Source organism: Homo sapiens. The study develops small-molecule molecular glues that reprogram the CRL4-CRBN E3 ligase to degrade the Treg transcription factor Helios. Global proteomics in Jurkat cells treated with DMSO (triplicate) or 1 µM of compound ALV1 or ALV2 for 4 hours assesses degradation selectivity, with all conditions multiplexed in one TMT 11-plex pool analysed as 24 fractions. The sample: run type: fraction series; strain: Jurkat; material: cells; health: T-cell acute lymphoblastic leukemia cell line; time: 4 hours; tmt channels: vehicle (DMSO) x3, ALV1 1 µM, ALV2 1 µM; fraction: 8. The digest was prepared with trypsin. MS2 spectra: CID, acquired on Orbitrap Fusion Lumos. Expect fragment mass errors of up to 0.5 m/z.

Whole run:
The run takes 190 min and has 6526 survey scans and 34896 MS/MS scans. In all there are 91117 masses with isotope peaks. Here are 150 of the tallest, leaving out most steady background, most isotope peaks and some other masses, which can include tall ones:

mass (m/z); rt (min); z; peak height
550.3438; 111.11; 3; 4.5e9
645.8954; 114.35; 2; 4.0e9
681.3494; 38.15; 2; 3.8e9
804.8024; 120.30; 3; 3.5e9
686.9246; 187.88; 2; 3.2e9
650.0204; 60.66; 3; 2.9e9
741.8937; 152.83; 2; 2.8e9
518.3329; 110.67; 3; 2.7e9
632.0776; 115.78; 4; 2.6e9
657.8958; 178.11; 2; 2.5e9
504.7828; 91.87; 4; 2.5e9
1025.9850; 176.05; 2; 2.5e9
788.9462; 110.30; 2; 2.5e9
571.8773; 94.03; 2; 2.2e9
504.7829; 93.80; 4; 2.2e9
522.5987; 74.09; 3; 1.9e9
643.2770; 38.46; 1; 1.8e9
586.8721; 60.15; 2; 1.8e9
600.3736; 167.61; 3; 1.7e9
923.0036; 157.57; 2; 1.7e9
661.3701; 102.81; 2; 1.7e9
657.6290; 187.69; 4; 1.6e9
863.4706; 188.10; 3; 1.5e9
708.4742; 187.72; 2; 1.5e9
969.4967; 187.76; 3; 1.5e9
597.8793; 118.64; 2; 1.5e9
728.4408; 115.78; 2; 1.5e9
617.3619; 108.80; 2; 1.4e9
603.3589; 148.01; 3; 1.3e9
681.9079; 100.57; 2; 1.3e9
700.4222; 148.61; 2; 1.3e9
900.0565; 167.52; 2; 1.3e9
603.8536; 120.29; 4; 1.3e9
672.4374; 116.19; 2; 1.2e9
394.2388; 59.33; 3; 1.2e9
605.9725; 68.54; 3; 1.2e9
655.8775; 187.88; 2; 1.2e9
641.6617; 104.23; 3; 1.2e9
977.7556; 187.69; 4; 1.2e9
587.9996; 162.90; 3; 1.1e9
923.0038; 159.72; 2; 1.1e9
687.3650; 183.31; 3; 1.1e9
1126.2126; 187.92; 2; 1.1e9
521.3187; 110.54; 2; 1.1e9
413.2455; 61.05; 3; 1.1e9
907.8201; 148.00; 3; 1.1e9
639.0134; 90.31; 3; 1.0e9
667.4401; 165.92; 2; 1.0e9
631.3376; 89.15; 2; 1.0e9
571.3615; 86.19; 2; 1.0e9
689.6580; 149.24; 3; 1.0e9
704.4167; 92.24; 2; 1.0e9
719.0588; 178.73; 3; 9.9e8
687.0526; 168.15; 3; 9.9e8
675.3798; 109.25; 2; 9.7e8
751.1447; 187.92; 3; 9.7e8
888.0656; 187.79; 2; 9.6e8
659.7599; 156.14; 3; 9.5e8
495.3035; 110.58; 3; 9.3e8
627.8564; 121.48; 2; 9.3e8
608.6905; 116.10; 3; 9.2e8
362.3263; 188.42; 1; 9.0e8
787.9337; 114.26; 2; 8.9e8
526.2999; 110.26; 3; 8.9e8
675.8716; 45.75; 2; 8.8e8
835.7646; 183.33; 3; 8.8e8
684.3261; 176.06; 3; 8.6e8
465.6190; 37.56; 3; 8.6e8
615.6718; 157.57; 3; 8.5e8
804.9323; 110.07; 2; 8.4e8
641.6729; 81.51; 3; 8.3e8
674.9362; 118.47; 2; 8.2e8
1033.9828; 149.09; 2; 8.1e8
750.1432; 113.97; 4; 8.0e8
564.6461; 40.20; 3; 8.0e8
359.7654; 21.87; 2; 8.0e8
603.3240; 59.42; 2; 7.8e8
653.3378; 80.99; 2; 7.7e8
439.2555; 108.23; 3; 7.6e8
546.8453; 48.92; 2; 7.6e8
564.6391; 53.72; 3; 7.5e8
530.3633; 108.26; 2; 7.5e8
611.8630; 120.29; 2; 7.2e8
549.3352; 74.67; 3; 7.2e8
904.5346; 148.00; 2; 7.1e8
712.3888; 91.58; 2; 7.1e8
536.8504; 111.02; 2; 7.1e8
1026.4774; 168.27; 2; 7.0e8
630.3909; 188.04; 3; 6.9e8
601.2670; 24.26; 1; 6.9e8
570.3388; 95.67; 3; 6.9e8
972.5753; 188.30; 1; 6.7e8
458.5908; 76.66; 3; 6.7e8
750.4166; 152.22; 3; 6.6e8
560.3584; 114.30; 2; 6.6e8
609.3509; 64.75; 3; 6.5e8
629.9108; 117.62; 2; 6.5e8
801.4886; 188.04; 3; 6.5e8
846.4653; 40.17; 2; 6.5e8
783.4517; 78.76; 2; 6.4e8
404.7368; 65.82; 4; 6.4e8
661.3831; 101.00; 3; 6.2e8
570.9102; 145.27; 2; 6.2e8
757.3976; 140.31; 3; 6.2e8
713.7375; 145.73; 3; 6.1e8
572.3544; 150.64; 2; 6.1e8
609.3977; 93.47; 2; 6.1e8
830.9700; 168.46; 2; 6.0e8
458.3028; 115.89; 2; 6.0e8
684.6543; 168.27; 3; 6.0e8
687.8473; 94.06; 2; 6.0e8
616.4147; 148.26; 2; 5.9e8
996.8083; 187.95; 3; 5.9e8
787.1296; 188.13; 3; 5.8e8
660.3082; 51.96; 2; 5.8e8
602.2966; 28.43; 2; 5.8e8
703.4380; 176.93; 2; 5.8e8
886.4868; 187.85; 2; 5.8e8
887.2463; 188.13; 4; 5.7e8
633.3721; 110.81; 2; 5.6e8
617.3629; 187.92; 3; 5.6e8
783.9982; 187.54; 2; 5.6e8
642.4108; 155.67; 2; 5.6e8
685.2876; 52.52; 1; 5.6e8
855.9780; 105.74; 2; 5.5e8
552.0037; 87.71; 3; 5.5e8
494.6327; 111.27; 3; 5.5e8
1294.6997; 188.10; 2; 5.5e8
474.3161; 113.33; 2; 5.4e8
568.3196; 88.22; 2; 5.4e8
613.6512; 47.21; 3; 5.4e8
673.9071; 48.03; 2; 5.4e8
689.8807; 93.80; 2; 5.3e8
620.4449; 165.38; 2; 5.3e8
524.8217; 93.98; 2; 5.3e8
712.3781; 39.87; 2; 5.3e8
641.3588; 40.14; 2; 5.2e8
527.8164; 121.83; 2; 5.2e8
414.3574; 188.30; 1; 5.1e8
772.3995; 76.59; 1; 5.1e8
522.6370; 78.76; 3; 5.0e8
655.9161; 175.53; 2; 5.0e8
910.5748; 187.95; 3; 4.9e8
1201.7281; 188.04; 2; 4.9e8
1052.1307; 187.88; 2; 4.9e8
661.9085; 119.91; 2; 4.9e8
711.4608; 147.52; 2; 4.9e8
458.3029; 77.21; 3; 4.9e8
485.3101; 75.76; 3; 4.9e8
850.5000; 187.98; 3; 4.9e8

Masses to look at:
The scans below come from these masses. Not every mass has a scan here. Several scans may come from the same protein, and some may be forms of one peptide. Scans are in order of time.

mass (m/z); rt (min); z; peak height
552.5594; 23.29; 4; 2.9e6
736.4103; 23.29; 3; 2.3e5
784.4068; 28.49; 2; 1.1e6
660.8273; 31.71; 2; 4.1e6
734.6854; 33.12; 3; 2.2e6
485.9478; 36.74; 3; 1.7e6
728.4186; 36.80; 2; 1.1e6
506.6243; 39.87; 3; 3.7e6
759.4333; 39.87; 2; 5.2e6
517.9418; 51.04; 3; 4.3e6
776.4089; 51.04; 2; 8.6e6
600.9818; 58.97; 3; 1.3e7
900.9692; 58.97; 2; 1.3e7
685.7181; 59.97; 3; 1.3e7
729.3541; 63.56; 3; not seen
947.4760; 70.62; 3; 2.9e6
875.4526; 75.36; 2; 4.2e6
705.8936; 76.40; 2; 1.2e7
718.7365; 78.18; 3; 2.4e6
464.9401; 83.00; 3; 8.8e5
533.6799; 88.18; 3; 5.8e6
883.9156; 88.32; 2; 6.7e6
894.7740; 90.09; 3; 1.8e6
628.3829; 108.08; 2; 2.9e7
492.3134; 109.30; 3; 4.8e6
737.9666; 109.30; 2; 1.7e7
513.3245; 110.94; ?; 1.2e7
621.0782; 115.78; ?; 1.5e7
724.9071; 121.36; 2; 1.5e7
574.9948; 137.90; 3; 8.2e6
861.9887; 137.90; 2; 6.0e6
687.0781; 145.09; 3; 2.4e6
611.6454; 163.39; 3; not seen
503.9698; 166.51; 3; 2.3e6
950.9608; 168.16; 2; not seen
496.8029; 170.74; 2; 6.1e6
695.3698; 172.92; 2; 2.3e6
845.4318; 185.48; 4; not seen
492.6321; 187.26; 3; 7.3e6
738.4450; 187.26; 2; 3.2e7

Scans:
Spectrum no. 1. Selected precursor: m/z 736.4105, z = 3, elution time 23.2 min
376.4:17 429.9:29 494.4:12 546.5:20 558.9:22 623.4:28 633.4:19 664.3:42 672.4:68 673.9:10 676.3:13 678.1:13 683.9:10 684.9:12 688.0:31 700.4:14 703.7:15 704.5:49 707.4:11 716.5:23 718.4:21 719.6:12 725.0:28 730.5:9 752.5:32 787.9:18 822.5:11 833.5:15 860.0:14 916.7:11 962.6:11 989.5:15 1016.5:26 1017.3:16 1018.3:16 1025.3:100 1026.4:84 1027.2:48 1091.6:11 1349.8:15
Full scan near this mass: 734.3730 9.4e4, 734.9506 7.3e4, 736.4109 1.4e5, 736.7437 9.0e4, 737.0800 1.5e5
Putative peptide: [+229.1629]-K[+229.1629]RDEEEEEASGLK[+229.1629]
Probability correct: 0.99
Source protein: N-alpha-acetyltransferase 16, NatA auxiliary subunit (NAA16, Q6N069)
Peaks accounted for:
* 376.4 = y1
* 546.5 = y3
* 633.4 = y4
* 704.5 = y5
* 833.5 = y6
* 962.6 = y7
* 1091.6 = y8
* 1349.8 = y10
* 429.9 = b3^2
* 494.4 = b4^2
* 558.9 = b5^2
* 623.4 = b6^2
* 688.0 = b7^2
* 752.5 = b8^2
* 787.9 = b9^2
* 860.0 = b11^2
* 916.7 = b12^2
* 822.5 = b10-H2O^2
* 730.5 = precursor-H2O^3

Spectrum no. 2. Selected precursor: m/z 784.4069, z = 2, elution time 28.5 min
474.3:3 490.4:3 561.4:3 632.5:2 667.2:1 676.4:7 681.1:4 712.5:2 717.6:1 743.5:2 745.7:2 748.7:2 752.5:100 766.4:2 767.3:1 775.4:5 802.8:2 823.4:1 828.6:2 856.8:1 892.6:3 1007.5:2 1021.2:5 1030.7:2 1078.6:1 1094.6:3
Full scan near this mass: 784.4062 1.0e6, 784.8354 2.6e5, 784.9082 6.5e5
Putative peptide: [+229.1629]-EDSDM[+15.9949]LAAGGK[+229.1629]
Probability correct: 0.99
Source protein: Reticulon-4 (RTN4, Q9NQC3)
Peaks accounted for:
* 490.4 = y3
* 892.6 = y7
* 1094.6 = y9
* 474.3 = b2
* 676.4 = b4
* 823.4 = b5
* 1078.6 = b8
* 775.4 = precursor-H2O^2

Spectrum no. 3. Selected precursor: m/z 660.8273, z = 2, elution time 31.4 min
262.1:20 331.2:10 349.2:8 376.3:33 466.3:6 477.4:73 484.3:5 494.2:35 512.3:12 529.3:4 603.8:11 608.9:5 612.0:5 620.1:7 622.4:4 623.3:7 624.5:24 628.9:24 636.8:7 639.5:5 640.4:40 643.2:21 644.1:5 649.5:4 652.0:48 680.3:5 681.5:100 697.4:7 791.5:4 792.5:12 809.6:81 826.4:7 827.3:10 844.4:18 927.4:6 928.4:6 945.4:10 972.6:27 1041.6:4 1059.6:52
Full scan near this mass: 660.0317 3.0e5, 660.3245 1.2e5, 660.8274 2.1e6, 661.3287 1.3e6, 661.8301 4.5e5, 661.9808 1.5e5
Putative peptide: NM[+15.9949]SYQGFTK[+229.1629]
Probability correct: 0.99
Source protein: Leucine--tRNA ligase, cytoplasmic (LARS1, Q9P2J5)
Peaks accounted for:
* 376.3 = y1
* 477.4 = y2
* 624.5 = y3
* 681.5 = y4
* 809.6 = y5
* 972.6 = y6
* 1059.6 = y7
* 603.8 = y8^2
* 262.1 = b2
* 349.2 = b3
* 512.3 = b4
* 640.4 = b5
* 697.4 = b6
* 844.4 = b7
* 945.4 = b8
* 791.5 = y5-H2O
* 792.5 = y5-NH3
* 1041.6 = y7-H2O
* 331.2 = b3-H2O
* 494.2 = b4-H2O
* 622.4 = b5-H2O
* 623.3 = b5-NH3
* 680.3 = b6-NH3
* 826.4 = b7-H2O
* 827.3 = b7-NH3
* 927.4 = b8-H2O
* 928.4 = b8-NH3
* 484.3 = a4
* 652.0 = precursor-H2O^2

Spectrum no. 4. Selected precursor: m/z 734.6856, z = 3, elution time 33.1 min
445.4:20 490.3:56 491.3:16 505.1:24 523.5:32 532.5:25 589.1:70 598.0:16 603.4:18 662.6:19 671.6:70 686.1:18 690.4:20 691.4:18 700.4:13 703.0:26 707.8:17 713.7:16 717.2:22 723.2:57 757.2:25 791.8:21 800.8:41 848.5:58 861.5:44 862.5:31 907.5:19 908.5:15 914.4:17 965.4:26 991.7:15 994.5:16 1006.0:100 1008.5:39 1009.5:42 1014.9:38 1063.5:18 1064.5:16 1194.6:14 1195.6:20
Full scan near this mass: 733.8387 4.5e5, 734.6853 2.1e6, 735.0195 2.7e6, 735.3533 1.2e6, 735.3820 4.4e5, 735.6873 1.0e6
Putative peptide: [+229.1629]-SSTEGSESSIM[+15.9949]GNSIDTVR
Probability correct: 0.99
Source protein: Centrosomal protein of 97 kDa (CEP97, Q8IW35)
Peaks accounted for:
* 490.3 = y4
* 603.4 = y5
* 690.4 = y6
* 861.5 = y8
* 1008.5 = y9
* 505.1 = y9^2
* 907.5 = b7
* 994.5 = b8
* 1194.6 = b10
* 598.0 = b10^2
* 671.6 = b11^2
* 757.2 = b13^2
* 800.8 = b14^2
* 914.4 = b16^2
* 1014.9 = b18^2
* 1063.5 = b9-H2O
* 532.5 = b9-H2O^2
* 589.1 = b10-H2O^2
* 491.3 = y4+i
* 862.5 = y8+i

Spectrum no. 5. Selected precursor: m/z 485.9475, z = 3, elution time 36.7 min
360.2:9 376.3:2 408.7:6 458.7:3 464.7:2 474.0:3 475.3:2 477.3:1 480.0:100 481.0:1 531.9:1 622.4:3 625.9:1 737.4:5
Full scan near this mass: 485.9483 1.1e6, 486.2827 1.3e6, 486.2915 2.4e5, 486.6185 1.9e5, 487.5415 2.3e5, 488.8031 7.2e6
Putative peptide: [+229.1629]-EPPPSPM[+15.9949]VK[+229.1629]
Probability correct: 0.98
Source protein: Arf-GAP with GTPase, ANK repeat and PH domain-containing protein 2 (AGAP2, Q99490)
Peaks accounted for:
* 622.4 = y3
* 737.4 = b5
* 408.7 = b6-H2O^2
* 360.2 = y4^2 or b5-H2O^2
* 480.0 = precursor-H2O^3

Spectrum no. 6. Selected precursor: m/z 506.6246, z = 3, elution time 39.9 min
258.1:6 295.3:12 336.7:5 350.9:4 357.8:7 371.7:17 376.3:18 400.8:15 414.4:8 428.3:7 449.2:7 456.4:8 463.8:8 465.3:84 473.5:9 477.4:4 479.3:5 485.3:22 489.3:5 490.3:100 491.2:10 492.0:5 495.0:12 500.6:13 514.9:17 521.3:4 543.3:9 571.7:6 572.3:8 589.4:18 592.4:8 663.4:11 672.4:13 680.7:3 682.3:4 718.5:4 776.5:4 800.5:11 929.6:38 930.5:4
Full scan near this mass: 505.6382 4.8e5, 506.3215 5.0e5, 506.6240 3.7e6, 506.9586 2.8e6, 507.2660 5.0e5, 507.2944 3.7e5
Putative peptide: [+229.1629]-LAEEQEVNK[+229.1629]
Probability correct: 0.99
Source protein: Bargin (BARGIN, Q6ZT62) (or a close relative)
Peaks accounted for:
* 376.3 = y1
* 490.3 = y2
* 589.4 = y3
* 295.3 = y3^2
* 718.5 = y4
* 414.4 = b2
* 543.3 = b3
* 672.4 = b4
* 336.7 = b4^2
* 800.5 = b5
* 400.8 = b5^2
* 929.6 = b6
* 465.3 = b6^2
* 514.9 = b7^2
* 479.3 = y6-H2O^2
* 456.4 = b6-H2O^2
* 500.6 = precursor-H2O^3
* 491.2 = y2+i
* 930.5 = b6+i

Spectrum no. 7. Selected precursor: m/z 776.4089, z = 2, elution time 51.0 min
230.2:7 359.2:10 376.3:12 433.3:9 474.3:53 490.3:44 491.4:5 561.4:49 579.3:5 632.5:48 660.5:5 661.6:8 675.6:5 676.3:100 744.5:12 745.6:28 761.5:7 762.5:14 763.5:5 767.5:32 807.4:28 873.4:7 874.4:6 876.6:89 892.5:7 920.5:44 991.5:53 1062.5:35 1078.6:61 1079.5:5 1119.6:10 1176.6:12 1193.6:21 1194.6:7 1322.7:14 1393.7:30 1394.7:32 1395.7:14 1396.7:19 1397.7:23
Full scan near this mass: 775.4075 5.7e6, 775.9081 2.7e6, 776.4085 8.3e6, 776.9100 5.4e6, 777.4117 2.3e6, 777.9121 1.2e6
Relative to scan 2, the neutral mass is about 16.00 Da lighter. Recurring here: that scan's b2, b4 and y3. Shifted by that mass: scan 2's b5 to 807.4, b8 to 1062.5, y7 to 876.6, y9 to 1078.6.
Putative peptide: [+229.1629]-EDSDMLAAGGK[+229.1629]
Probability correct: 0.99
Source protein: Reticulon-4 (RTN4, Q9NQC3)
Peaks accounted for:
* 376.3 = y1
* 433.3 = y2
* 490.3 = y3
* 561.4 = y4
* 632.5 = y5
* 745.6 = y6
* 876.6 = y7
* 1078.6 = y9
* 1193.6 = y10
* 359.2 = b1
* 474.3 = b2
* 676.3 = b4
* 807.4 = b5
* 920.5 = b6
* 1062.5 = b8
* 1119.6 = b9
* 1176.6 = b10
* 892.5 = a6
* 991.5 = y8 or b7
* 767.5 = precursor-H2O^2
* 491.4 = y3+i
* 1079.5 = y9+i
* 1194.6 = y10+i

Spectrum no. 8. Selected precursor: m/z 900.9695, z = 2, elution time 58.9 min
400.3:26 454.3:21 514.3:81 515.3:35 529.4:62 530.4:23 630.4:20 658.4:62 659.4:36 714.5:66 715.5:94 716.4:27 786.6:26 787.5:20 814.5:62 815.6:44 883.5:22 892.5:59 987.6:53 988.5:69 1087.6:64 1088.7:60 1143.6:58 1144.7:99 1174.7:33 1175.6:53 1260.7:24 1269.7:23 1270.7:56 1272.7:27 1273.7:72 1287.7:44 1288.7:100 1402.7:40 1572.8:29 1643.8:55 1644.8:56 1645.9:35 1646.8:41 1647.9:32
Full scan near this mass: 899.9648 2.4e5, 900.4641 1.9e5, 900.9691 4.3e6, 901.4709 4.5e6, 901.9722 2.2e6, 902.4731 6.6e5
Putative peptide: [+229.1629]-GLEEGVSGESLPGAGGR
Probability correct: 0.99
Source protein: Codanin-1 (CDAN1, Q8IWY9)
Peaks accounted for:
* 514.3 = y6
* 714.5 = y8
* 987.6 = y11
* 1143.6 = y13
* 1272.7 = y14
* 529.4 = b3
* 658.4 = b4
* 715.5 = b5
* 814.5 = b6
* 1087.6 = b9
* 1174.7 = b10
* 1287.7 = b11
* 883.5 = b7-H2O
* 1269.7 = b11-H2O
* 630.4 = a4
* 786.6 = a6
* 400.3 = b2 or y5-NH3
* 515.3 = y6+i
* 530.4 = b3+i
* 716.4 = b5+i

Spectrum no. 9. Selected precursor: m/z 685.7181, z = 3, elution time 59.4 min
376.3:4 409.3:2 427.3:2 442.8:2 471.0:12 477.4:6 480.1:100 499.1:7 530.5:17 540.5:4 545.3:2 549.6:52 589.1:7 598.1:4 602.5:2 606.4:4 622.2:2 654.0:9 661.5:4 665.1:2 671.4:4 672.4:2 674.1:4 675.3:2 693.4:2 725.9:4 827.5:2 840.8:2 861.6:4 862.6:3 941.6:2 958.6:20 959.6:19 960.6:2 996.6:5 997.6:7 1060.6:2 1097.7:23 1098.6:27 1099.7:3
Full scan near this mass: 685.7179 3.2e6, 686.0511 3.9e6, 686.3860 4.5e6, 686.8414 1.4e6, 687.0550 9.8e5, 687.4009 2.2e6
Putative peptide: [+229.1629]-TPSSSPPITPPASETK[+229.1629]
Probability correct: 0.99
Source protein: Denticleless protein homolog (DTL, Q9NZJ0)
Peaks accounted for:
* 376.3 = y1
* 477.4 = y2
* 606.4 = y3
* 693.4 = y4
* 861.6 = y6
* 958.6 = y7
* 480.1 = y7^2
* 530.5 = y8^2
* 602.5 = b4
* 996.6 = b8
* 1097.7 = b9
* 549.6 = b9^2
* 941.6 = y7-NH3
* 671.4 = b5-H2O
* 672.4 = b5-H2O+i

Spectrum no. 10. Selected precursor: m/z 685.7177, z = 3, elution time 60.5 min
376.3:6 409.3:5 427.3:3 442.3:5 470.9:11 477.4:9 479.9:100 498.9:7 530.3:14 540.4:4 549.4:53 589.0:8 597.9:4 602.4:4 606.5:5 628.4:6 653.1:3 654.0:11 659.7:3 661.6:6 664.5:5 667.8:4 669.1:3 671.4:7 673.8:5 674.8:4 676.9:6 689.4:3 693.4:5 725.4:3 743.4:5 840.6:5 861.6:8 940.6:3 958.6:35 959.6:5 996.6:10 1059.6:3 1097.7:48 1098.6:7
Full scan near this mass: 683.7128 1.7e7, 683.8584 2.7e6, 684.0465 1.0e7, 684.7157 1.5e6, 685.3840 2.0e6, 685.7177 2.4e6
Same precursor as scan 9. The peaks in common include that scan's y1, y2, y3, y4, y6, y7, y7^2 and y8^2.
Putative peptide: [+229.1629]-TPSSSPPITPPASETK[+229.1629]
Probability correct: 0.99
Source protein: Denticleless protein homolog (DTL, Q9NZJ0)
Peaks accounted for:
* 376.3 = y1
* 477.4 = y2
* 606.5 = y3
* 693.4 = y4
* 861.6 = y6
* 958.6 = y7
* 479.9 = y7^2
* 1059.6 = y8
* 530.3 = y8^2
* 602.4 = b4
* 689.4 = b5
* 996.6 = b8
* 498.9 = b8^2
* 1097.7 = b9
* 549.4 = b9^2
* 597.9 = b10^2
* 725.4 = b13^2
* 840.6 = b15^2
* 940.6 = y7-H2O
* 470.9 = y7-H2O^2
* 671.4 = b5-H2O
* 540.4 = b9-H2O^2
* 589.0 = b10-H2O^2
* 959.6 = y7+i
* 1098.6 = b9+i

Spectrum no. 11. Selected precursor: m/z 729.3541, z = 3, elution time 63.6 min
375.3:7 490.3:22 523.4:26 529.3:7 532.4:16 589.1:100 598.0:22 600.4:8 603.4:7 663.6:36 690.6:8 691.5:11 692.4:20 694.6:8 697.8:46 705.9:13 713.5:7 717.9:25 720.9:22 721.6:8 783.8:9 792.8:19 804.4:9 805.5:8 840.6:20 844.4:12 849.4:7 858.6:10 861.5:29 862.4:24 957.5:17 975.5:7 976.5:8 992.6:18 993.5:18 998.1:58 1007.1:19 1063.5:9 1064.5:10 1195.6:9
Compared with scan 4, the neutral mass is about 15.99 Da lighter. The peaks in common include scan 4's b10^2, y4, y5, y6 and y8. Shifted by that mass, divided by the ion's charge: scan 4's b11^2 to 663.6, b14^2 to 792.8, y9 to 992.6.
Putative peptide: [+229.1629]-SSTEGSESSIMGNSIDTVR
Probability correct: 0.90
Source protein: Centrosomal protein of 97 kDa (CEP97, Q8IW35)
Peaks accounted for:
* 375.3 = y3
* 490.3 = y4
* 603.4 = y5
* 690.6 = y6
* 804.4 = y7
* 861.5 = y8
* 992.6 = y9
* 691.5 = b5
* 598.0 = b10^2
* 663.6 = b11^2
* 792.8 = b14^2
* 844.4 = y8-NH3
* 975.5 = y9-NH3
* 976.5 = b8-H2O
* 1063.5 = b9-H2O
* 532.4 = b9-H2O^2
* 589.1 = b10-H2O^2

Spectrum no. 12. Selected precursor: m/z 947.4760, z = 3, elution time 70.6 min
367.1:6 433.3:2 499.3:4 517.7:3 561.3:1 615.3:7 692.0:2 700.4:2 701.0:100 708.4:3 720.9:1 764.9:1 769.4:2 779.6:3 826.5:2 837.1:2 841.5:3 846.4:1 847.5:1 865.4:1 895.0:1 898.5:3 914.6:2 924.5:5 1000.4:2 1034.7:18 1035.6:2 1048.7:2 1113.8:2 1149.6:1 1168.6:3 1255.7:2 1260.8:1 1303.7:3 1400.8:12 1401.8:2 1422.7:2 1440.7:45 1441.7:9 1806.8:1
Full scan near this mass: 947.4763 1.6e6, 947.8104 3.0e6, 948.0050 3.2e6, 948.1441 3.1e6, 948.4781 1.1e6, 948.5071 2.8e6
Putative peptide: [+229.1629]-QQEPETPESGQPPGDPSAAFQGK[+229.1629]
Probability correct: 0.99
Source protein: Histone-lysine N-methyltransferase 2B (KMT2B, Q9UMN6)
Peaks accounted for:
* 708.4 = y4
* 779.6 = y5
* 1034.7 = y8
* 517.7 = y8^2
* 1149.6 = y9
* 1303.7 = y11
* 1400.8 = y12
* 701.0 = y12^2
* 837.1 = y15^2
* 1000.4 = y18^2
* 615.3 = b3
* 841.5 = b5
* 1168.6 = b8
* 1255.7 = b9
* 1440.7 = b11
* 1806.8 = b15
* 924.5 = b6-H2O
* 1035.6 = y8+i
* 1401.8 = y12+i
* 1441.7 = b11+i

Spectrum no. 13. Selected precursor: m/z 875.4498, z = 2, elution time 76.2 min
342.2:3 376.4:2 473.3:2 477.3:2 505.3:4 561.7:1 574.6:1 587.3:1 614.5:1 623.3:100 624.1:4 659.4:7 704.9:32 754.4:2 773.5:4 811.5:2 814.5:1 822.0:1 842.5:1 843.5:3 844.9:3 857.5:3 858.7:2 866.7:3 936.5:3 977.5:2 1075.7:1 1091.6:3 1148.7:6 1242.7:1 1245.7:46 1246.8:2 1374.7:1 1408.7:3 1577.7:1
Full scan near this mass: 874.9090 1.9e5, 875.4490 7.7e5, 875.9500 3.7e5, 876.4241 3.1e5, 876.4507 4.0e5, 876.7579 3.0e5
Putative peptide: ELVYPPDYNPEGK[+229.1629]
Probability correct: 0.99
Source protein: X-ray repair cross-complementing protein 6 (XRCC6, P12956)
Peaks accounted for:
* 376.4 = y1
* 659.4 = y4
* 773.5 = y5
* 936.5 = y6
* 1148.7 = y8
* 1245.7 = y9
* 623.3 = y9^2
* 1408.7 = y10
* 704.9 = y10^2
* 754.4 = y11^2
* 342.2 = b3
* 505.3 = b4
* 977.5 = b8
* 1091.6 = b9
* 1374.7 = b12
* 477.3 = a4
* 1246.8 = y9+i

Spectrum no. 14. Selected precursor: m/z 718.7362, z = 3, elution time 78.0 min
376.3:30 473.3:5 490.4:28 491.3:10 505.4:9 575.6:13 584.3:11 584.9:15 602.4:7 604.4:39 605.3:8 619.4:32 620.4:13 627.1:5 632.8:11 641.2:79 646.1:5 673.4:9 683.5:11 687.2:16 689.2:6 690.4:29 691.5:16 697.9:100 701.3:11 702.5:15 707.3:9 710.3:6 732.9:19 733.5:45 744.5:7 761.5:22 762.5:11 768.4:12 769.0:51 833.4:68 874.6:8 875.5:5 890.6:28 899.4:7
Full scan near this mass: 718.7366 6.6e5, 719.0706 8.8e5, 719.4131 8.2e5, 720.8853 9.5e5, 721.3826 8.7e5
Putative peptide: [+229.1629]-HNQELTSQLLAAENK[+229.1629]
Probability correct: 0.99
Source protein: Centrosomal protein of 57 kDa (CEP57, Q86XR8)
Peaks accounted for:
* 376.3 = y1
* 490.4 = y2
* 619.4 = y3
* 690.4 = y4
* 761.5 = y5
* 874.6 = y6
* 584.3 = b8^2
* 641.2 = b9^2
* 697.9 = b10^2
* 732.9 = b11^2
* 768.4 = b12^2
* 473.3 = y2-NH3
* 673.4 = y4-NH3
* 744.5 = y5-NH3
* 575.6 = b8-H2O^2
* 833.4 = b13^2 or b5-H2O
* 491.3 = y2+i
* 620.4 = y3+i
* 691.5 = y4+i
* 762.5 = y5+i
* 875.5 = y6+i

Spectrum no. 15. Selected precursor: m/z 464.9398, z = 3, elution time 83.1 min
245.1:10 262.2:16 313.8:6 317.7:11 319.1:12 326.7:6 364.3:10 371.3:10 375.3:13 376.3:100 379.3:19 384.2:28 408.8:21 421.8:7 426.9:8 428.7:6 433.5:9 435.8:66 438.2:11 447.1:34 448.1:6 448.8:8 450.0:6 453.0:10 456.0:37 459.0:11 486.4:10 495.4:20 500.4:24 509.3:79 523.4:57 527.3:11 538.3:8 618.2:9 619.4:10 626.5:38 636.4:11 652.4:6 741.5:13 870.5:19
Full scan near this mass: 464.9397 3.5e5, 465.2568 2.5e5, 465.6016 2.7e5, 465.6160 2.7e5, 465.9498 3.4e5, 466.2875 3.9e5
Putative peptide: RLGSLVDEFK[+229.1629]
Probability correct: 0.99
Source protein: X-ray repair cross-complementing protein 6 (XRCC6, P12956)
Peaks accounted for:
* 376.3 = y1
* 523.4 = y2
* 652.4 = y3
* 326.7 = y3^2
* 384.2 = y4^2
* 527.3 = b5
* 626.5 = b6
* 313.8 = b6^2
* 741.5 = b7
* 371.3 = b7^2
* 870.5 = b8
* 435.8 = b8^2
* 509.3 = b9^2
* 426.9 = b8-H2O^2
* 500.4 = b9-H2O^2
* 459.0 = precursor-H2O^3

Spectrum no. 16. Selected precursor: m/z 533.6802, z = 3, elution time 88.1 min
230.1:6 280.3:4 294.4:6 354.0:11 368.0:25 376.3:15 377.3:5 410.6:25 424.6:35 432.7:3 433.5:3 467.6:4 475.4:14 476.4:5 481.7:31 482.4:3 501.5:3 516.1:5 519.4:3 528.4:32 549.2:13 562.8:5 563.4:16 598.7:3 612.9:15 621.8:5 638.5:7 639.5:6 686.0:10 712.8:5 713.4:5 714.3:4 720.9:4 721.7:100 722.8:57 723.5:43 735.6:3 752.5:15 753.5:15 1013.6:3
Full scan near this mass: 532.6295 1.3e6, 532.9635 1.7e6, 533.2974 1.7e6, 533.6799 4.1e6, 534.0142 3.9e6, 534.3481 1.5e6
Putative peptide: [+229.1629]-K[+229.1629]FINYVK[+229.1629]
Probability correct: 0.99
Source protein: Nucleophosmin (NPM1, P06748)
Peaks accounted for:
* 376.3 = y1
* 475.4 = y2
* 638.5 = y3
* 752.5 = y4
* 294.4 = b1^2
* 368.0 = b2^2
* 424.6 = b3^2
* 481.7 = b4^2
* 612.9 = b6^2
* 735.6 = y4-NH3
* 377.3 = y1+i
* 476.4 = y2+i

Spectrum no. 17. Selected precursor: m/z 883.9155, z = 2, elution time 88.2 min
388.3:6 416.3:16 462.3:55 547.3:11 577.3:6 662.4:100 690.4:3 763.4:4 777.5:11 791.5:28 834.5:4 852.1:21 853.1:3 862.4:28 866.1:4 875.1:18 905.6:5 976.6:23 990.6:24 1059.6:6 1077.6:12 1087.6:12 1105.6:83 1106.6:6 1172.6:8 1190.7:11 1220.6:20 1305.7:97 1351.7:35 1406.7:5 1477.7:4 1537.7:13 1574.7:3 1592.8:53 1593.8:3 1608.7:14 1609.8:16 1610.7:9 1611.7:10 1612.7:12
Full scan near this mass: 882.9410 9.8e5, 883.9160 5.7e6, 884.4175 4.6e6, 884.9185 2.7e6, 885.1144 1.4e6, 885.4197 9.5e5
Putative peptide: [+229.1629]-WMDEAQSLDTADR
Probability correct: 0.99
Source protein: N-alpha-acetyltransferase 16, NatA auxiliary subunit (NAA16, Q6N069)
Peaks accounted for:
* 462.3 = y4
* 577.3 = y5
* 690.4 = y6
* 777.5 = y7
* 905.6 = y8
* 976.6 = y9
* 1105.6 = y10
* 1220.6 = y11
* 1351.7 = y12
* 416.3 = b1
* 547.3 = b2
* 662.4 = b3
* 791.5 = b4
* 862.4 = b5
* 990.6 = b6
* 1077.6 = b7
* 1190.7 = b8
* 1305.7 = b9
* 1406.7 = b10
* 1477.7 = b11
* 1592.8 = b12
* 1087.6 = y10-H2O
* 1059.6 = b7-H2O
* 1172.6 = b8-H2O
* 1574.7 = b12-H2O
* 388.3 = a1
* 763.4 = a4
* 834.5 = a5
* 875.1 = precursor-H2O^2
* 1106.6 = y10+i
* 1593.8 = b12+i

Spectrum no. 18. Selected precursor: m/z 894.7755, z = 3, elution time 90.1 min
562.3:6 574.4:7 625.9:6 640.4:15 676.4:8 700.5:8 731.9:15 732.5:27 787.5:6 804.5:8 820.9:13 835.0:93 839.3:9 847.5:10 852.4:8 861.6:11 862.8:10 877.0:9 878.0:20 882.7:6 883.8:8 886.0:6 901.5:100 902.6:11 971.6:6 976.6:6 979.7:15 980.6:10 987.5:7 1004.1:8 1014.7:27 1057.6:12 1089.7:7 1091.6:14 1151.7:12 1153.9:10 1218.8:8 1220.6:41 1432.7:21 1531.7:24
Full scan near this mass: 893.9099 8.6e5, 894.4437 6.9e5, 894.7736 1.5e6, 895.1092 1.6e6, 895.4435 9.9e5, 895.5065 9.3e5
Putative peptide: [+229.1629]-C[+57.0215]QVDETEEPDVHLPQPYAVAR
Probability correct: 0.99
Source protein: Transmembrane protein adipocyte-associated 1 (TPRA1, Q86W33)
Peaks accounted for:
* 676.4 = y6
* 804.5 = y7
* 901.5 = y8
* 1014.7 = y9
* 1151.7 = y10
* 625.9 = y11^2
* 731.9 = y13^2
* 574.4 = y15^3
* 1091.6 = b7
* 1220.6 = b8
* 1432.7 = b10
* 1531.7 = b11
* 835.0 = b12^2
* 1004.1 = b15^2
* 562.3 = y5-NH3
* 882.7 = b13-H2O^2
* 902.6 = y8+i

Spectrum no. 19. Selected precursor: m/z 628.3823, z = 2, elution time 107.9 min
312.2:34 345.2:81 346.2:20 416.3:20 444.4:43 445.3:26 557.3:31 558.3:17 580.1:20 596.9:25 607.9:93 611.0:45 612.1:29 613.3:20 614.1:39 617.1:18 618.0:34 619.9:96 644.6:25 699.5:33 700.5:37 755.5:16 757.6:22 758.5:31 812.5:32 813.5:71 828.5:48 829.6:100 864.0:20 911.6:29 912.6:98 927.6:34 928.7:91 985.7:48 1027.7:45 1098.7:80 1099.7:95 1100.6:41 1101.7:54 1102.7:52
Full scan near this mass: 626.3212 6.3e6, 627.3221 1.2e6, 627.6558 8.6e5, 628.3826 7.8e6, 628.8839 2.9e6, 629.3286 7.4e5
Putative peptide: [+229.1629]-DVLSLAVGPR
Probability correct: 0.99
Source protein: Codanin-1 (CDAN1, Q8IWY9)
Peaks accounted for:
* 699.5 = y7
* 812.5 = y8
* 911.6 = y9
* 345.2 = b1
* 444.4 = b2
* 557.3 = b3
* 757.6 = b5
* 828.5 = b6
* 927.6 = b7
* 416.3 = a2

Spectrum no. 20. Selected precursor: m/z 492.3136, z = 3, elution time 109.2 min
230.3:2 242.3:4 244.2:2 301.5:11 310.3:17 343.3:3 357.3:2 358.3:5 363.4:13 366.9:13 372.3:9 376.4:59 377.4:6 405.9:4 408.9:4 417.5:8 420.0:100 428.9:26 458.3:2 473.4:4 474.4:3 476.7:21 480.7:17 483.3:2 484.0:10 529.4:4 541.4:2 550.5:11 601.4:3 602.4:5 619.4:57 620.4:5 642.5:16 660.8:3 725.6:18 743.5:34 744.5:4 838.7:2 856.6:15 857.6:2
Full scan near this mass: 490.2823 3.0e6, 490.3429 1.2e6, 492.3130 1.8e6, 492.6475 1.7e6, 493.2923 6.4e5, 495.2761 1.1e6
Putative peptide: [+229.1629]-VTVLTLQDK[+229.1629]
Probability correct: 0.99
Source protein: SUMO-activating enzyme subunit 2 (UBA2, Q9UBT2)
Peaks accounted for:
* 376.4 = y1
* 619.4 = y3
* 310.3 = y3^2
* 366.9 = y4^2
* 417.5 = y5^2
* 529.4 = b3
* 642.5 = b4
* 743.5 = b5
* 372.3 = b5^2
* 856.6 = b6
* 428.9 = b6^2
* 550.5 = b8^2
* 473.4 = y2-H2O
* 601.4 = y3-H2O
* 602.4 = y3-NH3
* 725.6 = b5-H2O
* 363.4 = b5-H2O^2
* 838.7 = b6-H2O
* 420.0 = b6-H2O^2
* 484.0 = b7-H2O^2
* 541.4 = b8-H2O^2
* 377.4 = y1+i
* 620.4 = y3+i
* 744.5 = b5+i
* 857.6 = b6+i

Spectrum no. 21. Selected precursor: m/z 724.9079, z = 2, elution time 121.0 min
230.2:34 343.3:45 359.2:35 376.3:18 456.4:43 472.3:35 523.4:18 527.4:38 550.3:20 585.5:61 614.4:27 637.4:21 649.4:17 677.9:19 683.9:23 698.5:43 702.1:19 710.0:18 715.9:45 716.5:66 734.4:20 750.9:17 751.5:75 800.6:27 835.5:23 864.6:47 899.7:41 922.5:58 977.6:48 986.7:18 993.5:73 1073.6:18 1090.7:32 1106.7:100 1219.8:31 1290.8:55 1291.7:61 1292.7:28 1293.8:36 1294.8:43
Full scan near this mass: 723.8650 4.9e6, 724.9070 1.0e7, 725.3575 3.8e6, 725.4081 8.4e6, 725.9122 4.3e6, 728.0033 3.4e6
Putative peptide: [+229.1629]-LLASWVSGSSGR
Probability correct: 0.98
Source protein: Codanin-1 (CDAN1, Q8IWY9)
Peaks accounted for:
* 550.3 = y6
* 649.4 = y7
* 835.5 = y8
* 922.5 = y9
* 993.5 = y10
* 1106.7 = y11
* 343.3 = b1
* 456.4 = b2
* 527.4 = b3
* 614.4 = b4
* 800.6 = b5
* 899.7 = b6
* 986.7 = b7
* 715.9 = precursor-H2O^2

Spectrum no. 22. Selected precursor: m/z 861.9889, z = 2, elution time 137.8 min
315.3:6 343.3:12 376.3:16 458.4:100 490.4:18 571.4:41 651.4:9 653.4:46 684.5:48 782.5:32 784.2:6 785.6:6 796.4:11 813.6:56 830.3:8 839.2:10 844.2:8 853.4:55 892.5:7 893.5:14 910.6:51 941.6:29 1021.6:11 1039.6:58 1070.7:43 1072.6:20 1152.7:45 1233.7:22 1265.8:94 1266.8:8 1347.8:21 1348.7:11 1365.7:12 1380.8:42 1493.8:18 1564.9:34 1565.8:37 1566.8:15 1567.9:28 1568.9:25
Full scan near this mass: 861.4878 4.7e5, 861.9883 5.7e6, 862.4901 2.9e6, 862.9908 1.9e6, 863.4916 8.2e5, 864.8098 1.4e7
Putative peptide: [+229.1629]-LDLLEQEYNK[+229.1629]
Probability correct: 0.99
Source protein: Centrosomal protein of 57 kDa (CEP57, Q86XR8)
Peaks accounted for:
* 376.3 = y1
* 490.4 = y2
* 653.4 = y3
* 782.5 = y4
* 910.6 = y5
* 1039.6 = y6
* 1152.7 = y7
* 1265.8 = y8
* 1380.8 = y9
* 343.3 = b1
* 458.4 = b2
* 571.4 = b3
* 684.5 = b4
* 813.6 = b5
* 941.6 = b6
* 1070.7 = b7
* 1233.7 = b8
* 1347.8 = b9
* 892.5 = y5-H2O
* 893.5 = y5-NH3
* 1021.6 = y6-H2O
* 315.3 = a1
* 785.6 = a5
* 853.4 = precursor-H2O^2
* 1266.8 = y8+i
* 1348.7 = b9+i

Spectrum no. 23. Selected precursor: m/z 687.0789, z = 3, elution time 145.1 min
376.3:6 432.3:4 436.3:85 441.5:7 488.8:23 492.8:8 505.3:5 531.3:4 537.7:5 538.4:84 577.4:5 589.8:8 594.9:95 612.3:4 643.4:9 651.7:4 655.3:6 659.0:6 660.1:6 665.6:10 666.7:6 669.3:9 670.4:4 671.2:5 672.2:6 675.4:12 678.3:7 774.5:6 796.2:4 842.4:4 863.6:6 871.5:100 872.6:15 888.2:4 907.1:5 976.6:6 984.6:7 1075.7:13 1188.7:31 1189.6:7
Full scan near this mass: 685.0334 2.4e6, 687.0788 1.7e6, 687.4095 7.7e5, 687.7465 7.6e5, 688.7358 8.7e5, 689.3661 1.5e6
Putative peptide: [+229.1629]-YLATQGIVIPPATEK[+229.1629]
Probability correct: 0.99
Source protein: Uncharacterized protein C3orf38 (C3orf38, Q5JPI3)
Peaks accounted for:
* 376.3 = y1
* 505.3 = y2
* 774.5 = y5
* 871.5 = y6
* 436.3 = y6^2
* 984.6 = y7
* 492.8 = y7^2
* 577.4 = b3
* 863.6 = b6
* 976.6 = b7
* 488.8 = b7^2
* 1075.7 = b8
* 538.4 = b8^2
* 1188.7 = b9
* 594.9 = b9^2
* 643.4 = b10^2
* 842.4 = b14^2
* 872.6 = y6+i
* 1189.6 = b9+i

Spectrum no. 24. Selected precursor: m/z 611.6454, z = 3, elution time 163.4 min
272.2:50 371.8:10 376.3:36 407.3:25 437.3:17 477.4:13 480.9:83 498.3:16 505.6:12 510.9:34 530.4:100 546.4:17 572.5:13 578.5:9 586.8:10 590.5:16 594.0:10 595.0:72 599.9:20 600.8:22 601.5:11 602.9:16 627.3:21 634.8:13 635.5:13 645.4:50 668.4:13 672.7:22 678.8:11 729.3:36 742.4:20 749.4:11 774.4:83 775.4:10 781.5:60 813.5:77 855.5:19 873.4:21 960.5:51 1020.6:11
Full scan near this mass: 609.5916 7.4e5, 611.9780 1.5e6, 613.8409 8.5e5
Putative peptide: [+229.1629]-NPPGFAFVEFED[-18.0106]PR
Probability correct: 0.65
Competing matches: [+229.1629]-NPPGFAFVEFE[-18.0106]DPR - 0.25
Too few site-determining ions to place the modification firmly.
Source protein: Serine/arginine-rich splicing factor 3 (SRSF3, P84103) (or a close relative)
Peaks accounted for (best match):
* 272.2 = y2
* 498.3 = y4
* 645.4 = y5
* 774.4 = y6
* 873.4 = y7
* 437.3 = y7^2
* 1020.6 = y8
* 510.9 = y8^2
* 546.4 = y9^2
* 742.4 = b5
* 813.5 = b6
* 960.5 = b7
* 480.9 = b7^2
* 530.4 = b8^2
* 595.0 = b9^2
* 668.4 = b10^2
* 781.5 = b12^2
* 627.3 = y5-H2O
* 775.4 = y6+i

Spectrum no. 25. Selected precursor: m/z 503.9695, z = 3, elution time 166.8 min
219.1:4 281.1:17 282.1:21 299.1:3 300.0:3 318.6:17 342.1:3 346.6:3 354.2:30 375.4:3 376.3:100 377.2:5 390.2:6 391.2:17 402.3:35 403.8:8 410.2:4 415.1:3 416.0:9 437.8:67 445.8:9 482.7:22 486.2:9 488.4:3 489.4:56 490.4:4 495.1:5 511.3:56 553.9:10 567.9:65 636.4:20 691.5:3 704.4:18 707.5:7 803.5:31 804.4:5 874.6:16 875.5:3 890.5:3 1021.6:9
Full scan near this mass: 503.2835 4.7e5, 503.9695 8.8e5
Putative peptide: [+229.1629]-VMPFVAM[+15.9949]IK[+229.1629]
Probability correct: 0.99
Source protein: Leucine--tRNA ligase, cytoplasmic (LARS1, Q9P2J5)
Peaks accounted for:
* 376.3 = y1
* 489.4 = y2
* 636.4 = y3
* 707.5 = y4
* 354.2 = y4^2
* 403.8 = y5^2
* 704.4 = b4
* 803.5 = b5
* 402.3 = b5^2
* 874.6 = b6
* 437.8 = b6^2
* 1021.6 = b7
* 511.3 = b7^2
* 567.9 = b8^2
* 377.2 = y1+i
* 490.4 = y2+i
* 804.4 = b5+i
* 875.5 = b6+i

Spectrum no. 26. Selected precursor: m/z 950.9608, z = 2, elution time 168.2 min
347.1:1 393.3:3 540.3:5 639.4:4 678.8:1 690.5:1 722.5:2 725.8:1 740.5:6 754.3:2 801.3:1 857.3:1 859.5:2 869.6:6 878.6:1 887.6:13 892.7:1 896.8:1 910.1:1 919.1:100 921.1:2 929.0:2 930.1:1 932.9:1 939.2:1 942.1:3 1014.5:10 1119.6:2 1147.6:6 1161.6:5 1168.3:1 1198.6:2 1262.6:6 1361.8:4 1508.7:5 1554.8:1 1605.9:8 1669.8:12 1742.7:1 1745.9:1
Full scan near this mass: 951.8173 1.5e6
Putative peptide: [+229.1629]-YFVTFPYPYM[+15.9949]N[+0.9840]GR
Probability correct: 0.98
Source protein: Leucine--tRNA ligase, cytoplasmic (LARS1, Q9P2J5)
Peaks accounted for:
* 1014.5 = y8
* 1161.6 = y9
* 1262.6 = y10
* 1361.8 = y11
* 1508.7 = y12
* 393.3 = b1
* 540.3 = b2
* 639.4 = b3
* 740.5 = b4
* 887.6 = b5
* 1147.6 = b7
* 1554.8 = b10
* 1669.8 = b11
* 722.5 = b4-H2O
* 869.6 = b5-H2O
* 859.5 = a5
* 942.1 = precursor-H2O^2

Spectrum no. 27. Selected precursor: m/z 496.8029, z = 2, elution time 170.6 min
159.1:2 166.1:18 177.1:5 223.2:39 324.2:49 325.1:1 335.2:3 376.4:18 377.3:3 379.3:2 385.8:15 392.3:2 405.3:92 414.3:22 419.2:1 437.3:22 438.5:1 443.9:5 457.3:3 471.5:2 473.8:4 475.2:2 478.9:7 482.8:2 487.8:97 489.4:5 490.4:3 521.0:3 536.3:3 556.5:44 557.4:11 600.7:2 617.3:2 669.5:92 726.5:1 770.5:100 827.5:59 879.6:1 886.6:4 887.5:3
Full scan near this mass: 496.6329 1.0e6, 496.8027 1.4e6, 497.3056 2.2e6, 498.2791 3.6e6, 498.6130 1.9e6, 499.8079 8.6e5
Putative peptide: [+229.1629]-NLVLTGF
Probability correct: 0.99
Source protein: SUMO-activating enzyme subunit 2 (UBA2, Q9UBT2)
Peaks accounted for:
* 166.1 = y1
* 223.2 = y2
* 324.2 = y3
* 437.3 = y4
* 536.3 = y5
* 457.3 = b2
* 556.5 = b3
* 669.5 = b4
* 770.5 = b5
* 827.5 = b6
* 419.2 = y4-H2O
* 487.8 = precursor-H2O^2
* 438.5 = y4+i
* 557.4 = b3+i

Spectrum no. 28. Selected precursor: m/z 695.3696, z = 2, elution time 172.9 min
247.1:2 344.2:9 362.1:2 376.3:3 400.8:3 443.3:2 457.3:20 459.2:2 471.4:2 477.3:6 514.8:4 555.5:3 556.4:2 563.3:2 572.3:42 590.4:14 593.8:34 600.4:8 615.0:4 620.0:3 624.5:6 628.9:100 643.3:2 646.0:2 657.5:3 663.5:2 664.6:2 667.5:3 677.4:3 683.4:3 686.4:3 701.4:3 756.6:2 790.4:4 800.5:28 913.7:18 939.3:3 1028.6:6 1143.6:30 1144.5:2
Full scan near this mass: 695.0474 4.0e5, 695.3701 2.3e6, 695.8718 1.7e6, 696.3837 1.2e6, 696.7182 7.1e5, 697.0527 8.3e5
Putative peptide: [+229.1629]-QLETVLDDLD
Probability correct: 0.99
Source protein: Tropomodulin-3 (TMOD3, Q9NYL9)
Peaks accounted for:
* 247.1 = y2
* 362.1 = y3
* 477.3 = y4
* 590.4 = y5
* 790.4 = y7
* 471.4 = b2
* 600.4 = b3
* 701.4 = b4
* 800.5 = b5
* 913.7 = b6
* 1028.6 = b7
* 1143.6 = b8
* 344.2 = y3-H2O
* 459.2 = y4-H2O
* 683.4 = b4-H2O
* 443.3 = a2
* 572.3 = a3
* 686.4 = precursor-H2O^2
* 1144.5 = b8+i

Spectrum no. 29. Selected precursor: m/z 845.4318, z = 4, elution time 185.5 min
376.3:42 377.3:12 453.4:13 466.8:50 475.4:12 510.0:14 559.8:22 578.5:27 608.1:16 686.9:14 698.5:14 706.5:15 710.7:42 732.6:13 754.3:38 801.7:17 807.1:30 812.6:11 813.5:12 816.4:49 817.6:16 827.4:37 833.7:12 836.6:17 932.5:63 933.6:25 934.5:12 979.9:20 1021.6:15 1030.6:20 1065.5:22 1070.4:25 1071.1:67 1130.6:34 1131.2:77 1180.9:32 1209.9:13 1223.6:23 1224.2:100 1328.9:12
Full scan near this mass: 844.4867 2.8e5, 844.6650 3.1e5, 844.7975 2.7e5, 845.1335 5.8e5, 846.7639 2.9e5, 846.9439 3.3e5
Putative peptide: [+229.1629]-DLVPNHLSYYLYNHVAMWPEQSDK[+229.1629] with an M+1 precursor
Probability correct: 0.85
Source protein: Leucine--tRNA ligase, cytoplasmic (LARS1, Q9P2J5)
Peaks accounted for:
* 376.3 = y1
* 578.5 = y3
* 706.5 = y4
* 932.5 = y6
* 466.8 = y6^2
* 559.8 = y7^2
* 1180.9 = y17^2
* 453.4 = b6^2
* 510.0 = b7^2
* 979.9 = b14^2
* 686.9 = b15^3
* 1065.5 = b16^2
* 1130.6 = b17^2
* 754.3 = b17^3
* 1223.6 = b18^2
* 816.4 = b18^3
* 710.7 = b16^3 or y10^2
* 377.3 = y1+i
* 933.6 = y6+i

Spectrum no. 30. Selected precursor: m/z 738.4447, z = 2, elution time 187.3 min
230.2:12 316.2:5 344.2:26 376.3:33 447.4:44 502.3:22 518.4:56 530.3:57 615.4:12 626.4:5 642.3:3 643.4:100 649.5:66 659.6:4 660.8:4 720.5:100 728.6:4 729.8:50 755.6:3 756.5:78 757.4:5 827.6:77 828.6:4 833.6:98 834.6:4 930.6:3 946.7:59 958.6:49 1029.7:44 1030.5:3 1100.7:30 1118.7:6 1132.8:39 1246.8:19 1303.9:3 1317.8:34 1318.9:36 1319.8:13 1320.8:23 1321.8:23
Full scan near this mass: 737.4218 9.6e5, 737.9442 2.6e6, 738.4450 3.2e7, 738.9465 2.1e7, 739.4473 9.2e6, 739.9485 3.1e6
Putative peptide: [+229.1629]-NWLLAMAAK[+229.1629]
Probability correct: 0.99
Source protein: Denticleless protein homolog (DTL, Q9NZJ0)
Peaks accounted for:
* 376.3 = y1
* 447.4 = y2
* 518.4 = y3
* 649.5 = y4
* 720.5 = y5
* 833.6 = y6
* 946.7 = y7
* 1132.8 = y8
* 344.2 = b1
* 530.3 = b2
* 643.4 = b3
* 756.5 = b4
* 827.6 = b5
* 958.6 = b6
* 1029.7 = b7
* 1100.7 = b8
* 626.4 = b3-NH3
* 316.2 = a1
* 502.3 = a2
* 615.4 = a3
* 728.6 = a4
* 930.6 = a6
* 729.8 = precursor-H2O^2
* 757.4 = b4+i
* 828.6 = b5+i
* 834.6 = y6+i
* 1030.5 = b7+i

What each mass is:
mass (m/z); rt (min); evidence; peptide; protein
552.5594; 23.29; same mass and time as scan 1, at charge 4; [+229.1629]-K[+229.1629]RDEEEEEASGLK[+229.1629]; NAA16
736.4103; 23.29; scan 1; [+229.1629]-K[+229.1629]RDEEEEEASGLK[+229.1629]; NAA16
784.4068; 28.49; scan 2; [+229.1629]-EDSDM[+15.9949]LAAGGK[+229.1629]; RTN4
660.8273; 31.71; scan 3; NM[+15.9949]SYQGFTK[+229.1629]; LARS1
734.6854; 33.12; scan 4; [+229.1629]-SSTEGSESSIM[+15.9949]GNSIDTVR; CEP97
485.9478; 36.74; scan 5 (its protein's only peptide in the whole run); [+229.1629]-EPPPSPM[+15.9949]VK[+229.1629]; AGAP2 (rests on one peptide)
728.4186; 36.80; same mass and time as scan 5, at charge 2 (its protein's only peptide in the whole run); [+229.1629]-EPPPSPM[+15.9949]VK[+229.1629]; AGAP2 (rests on one peptide)
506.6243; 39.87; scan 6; [+229.1629]-LAEEQEVNK[+229.1629]; BARGIN (or a close relative)
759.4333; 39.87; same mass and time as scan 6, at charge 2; [+229.1629]-LAEEQEVNK[+229.1629]; BARGIN (or a close relative)
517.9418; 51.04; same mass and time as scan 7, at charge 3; [+229.1629]-EDSDMLAAGGK[+229.1629]; RTN4
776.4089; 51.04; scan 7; [+229.1629]-EDSDMLAAGGK[+229.1629]; RTN4
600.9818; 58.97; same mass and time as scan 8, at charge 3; [+229.1629]-GLEEGVSGESLPGAGGR; CDAN1
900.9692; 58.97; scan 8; [+229.1629]-GLEEGVSGESLPGAGGR; CDAN1
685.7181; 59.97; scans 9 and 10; [+229.1629]-TPSSSPPITPPASETK[+229.1629]; DTL
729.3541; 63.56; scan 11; [+229.1629]-SSTEGSESSIMGNSIDTVR; CEP97
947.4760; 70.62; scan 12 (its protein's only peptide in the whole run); [+229.1629]-QQEPETPESGQPPGDPSAAFQGK[+229.1629]; KMT2B (rests on one peptide)
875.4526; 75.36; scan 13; ELVYPPDYNPEGK[+229.1629]; XRCC6
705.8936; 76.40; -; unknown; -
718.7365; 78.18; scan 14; [+229.1629]-HNQELTSQLLAAENK[+229.1629]; CEP57
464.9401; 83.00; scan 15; RLGSLVDEFK[+229.1629]; XRCC6
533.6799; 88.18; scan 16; [+229.1629]-K[+229.1629]FINYVK[+229.1629]; NPM1
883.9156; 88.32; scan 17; [+229.1629]-WMDEAQSLDTADR; NAA16
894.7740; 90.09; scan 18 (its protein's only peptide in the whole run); [+229.1629]-C[+57.0215]QVDETEEPDVHLPQPYAVAR; TPRA1 (rests on one peptide)
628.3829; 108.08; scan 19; [+229.1629]-DVLSLAVGPR; CDAN1
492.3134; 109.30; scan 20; [+229.1629]-VTVLTLQDK[+229.1629]; UBA2
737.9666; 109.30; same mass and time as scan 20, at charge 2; [+229.1629]-VTVLTLQDK[+229.1629]; UBA2
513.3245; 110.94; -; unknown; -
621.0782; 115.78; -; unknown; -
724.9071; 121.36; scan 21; [+229.1629]-LLASWVSGSSGR; CDAN1
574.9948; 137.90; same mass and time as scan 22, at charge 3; [+229.1629]-LDLLEQEYNK[+229.1629]; CEP57
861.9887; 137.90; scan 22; [+229.1629]-LDLLEQEYNK[+229.1629]; CEP57
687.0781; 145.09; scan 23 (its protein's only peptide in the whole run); [+229.1629]-YLATQGIVIPPATEK[+229.1629]; C3orf38 (rests on one peptide)
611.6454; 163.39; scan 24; [+229.1629]-NPPGFAFVEFED[-18.0106]PR (site uncertain); SRSF3 (or a close relative)
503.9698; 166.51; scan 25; [+229.1629]-VMPFVAM[+15.9949]IK[+229.1629]; LARS1
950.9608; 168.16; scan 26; [+229.1629]-YFVTFPYPYM[+15.9949]N[+0.9840]GR; LARS1
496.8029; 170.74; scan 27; [+229.1629]-NLVLTGF; UBA2
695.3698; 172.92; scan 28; [+229.1629]-QLETVLDDLD; TMOD3
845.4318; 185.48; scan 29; [+229.1629]-DLVPNHLSYYLYNHVAMWPEQSDK[+229.1629] with an M+1 precursor; LARS1
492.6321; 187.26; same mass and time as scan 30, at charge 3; [+229.1629]-NWLLAMAAK[+229.1629]; DTL
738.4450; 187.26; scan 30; [+229.1629]-NWLLAMAAK[+229.1629]; DTL

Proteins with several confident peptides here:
- Scans 1 and 17: 2 peptides of N-alpha-acetyltransferase 16, NatA auxiliary subunit (NAA16, Q6N069). These scans cover residues 430-442 and 627-639 of its 864 residues.
- Scans 3, 25, 26 and 29: 4 peptides of Leucine--tRNA ligase, cytoplasmic (LARS1, Q9P2J5). These scans cover residues 46-58, 333-341, 676-699 and 989-997 of its 1176 residues.
- Scans 8, 19 and 21: 3 peptides of Codanin-1 (CDAN1, Q8IWY9). These scans cover residues 135-151, 808-819 and 1033-1042 of its 1227 residues.
- Scans 9, 10 and 30: 2 peptides of Denticleless protein homolog (DTL, Q9NZJ0). These scans cover residues 508-523 and 661-669 of its 730 residues.
- Scans 13 and 15: 2 peptides of X-ray repair cross-complementing protein 6 (XRCC6, P12956). These scans cover residues 517-539 of its 609 residues.
- Scans 14 and 22: 2 peptides of Centrosomal protein of 57 kDa (CEP57, Q86XR8). These scans cover residues 125-139 and 189-198 of its 500 residues.
- Scans 20 and 27: 2 peptides of SUMO-activating enzyme subunit 2 (UBA2, Q9UBT2). These scans cover residues 35-41 and 459-467 of its 640 residues.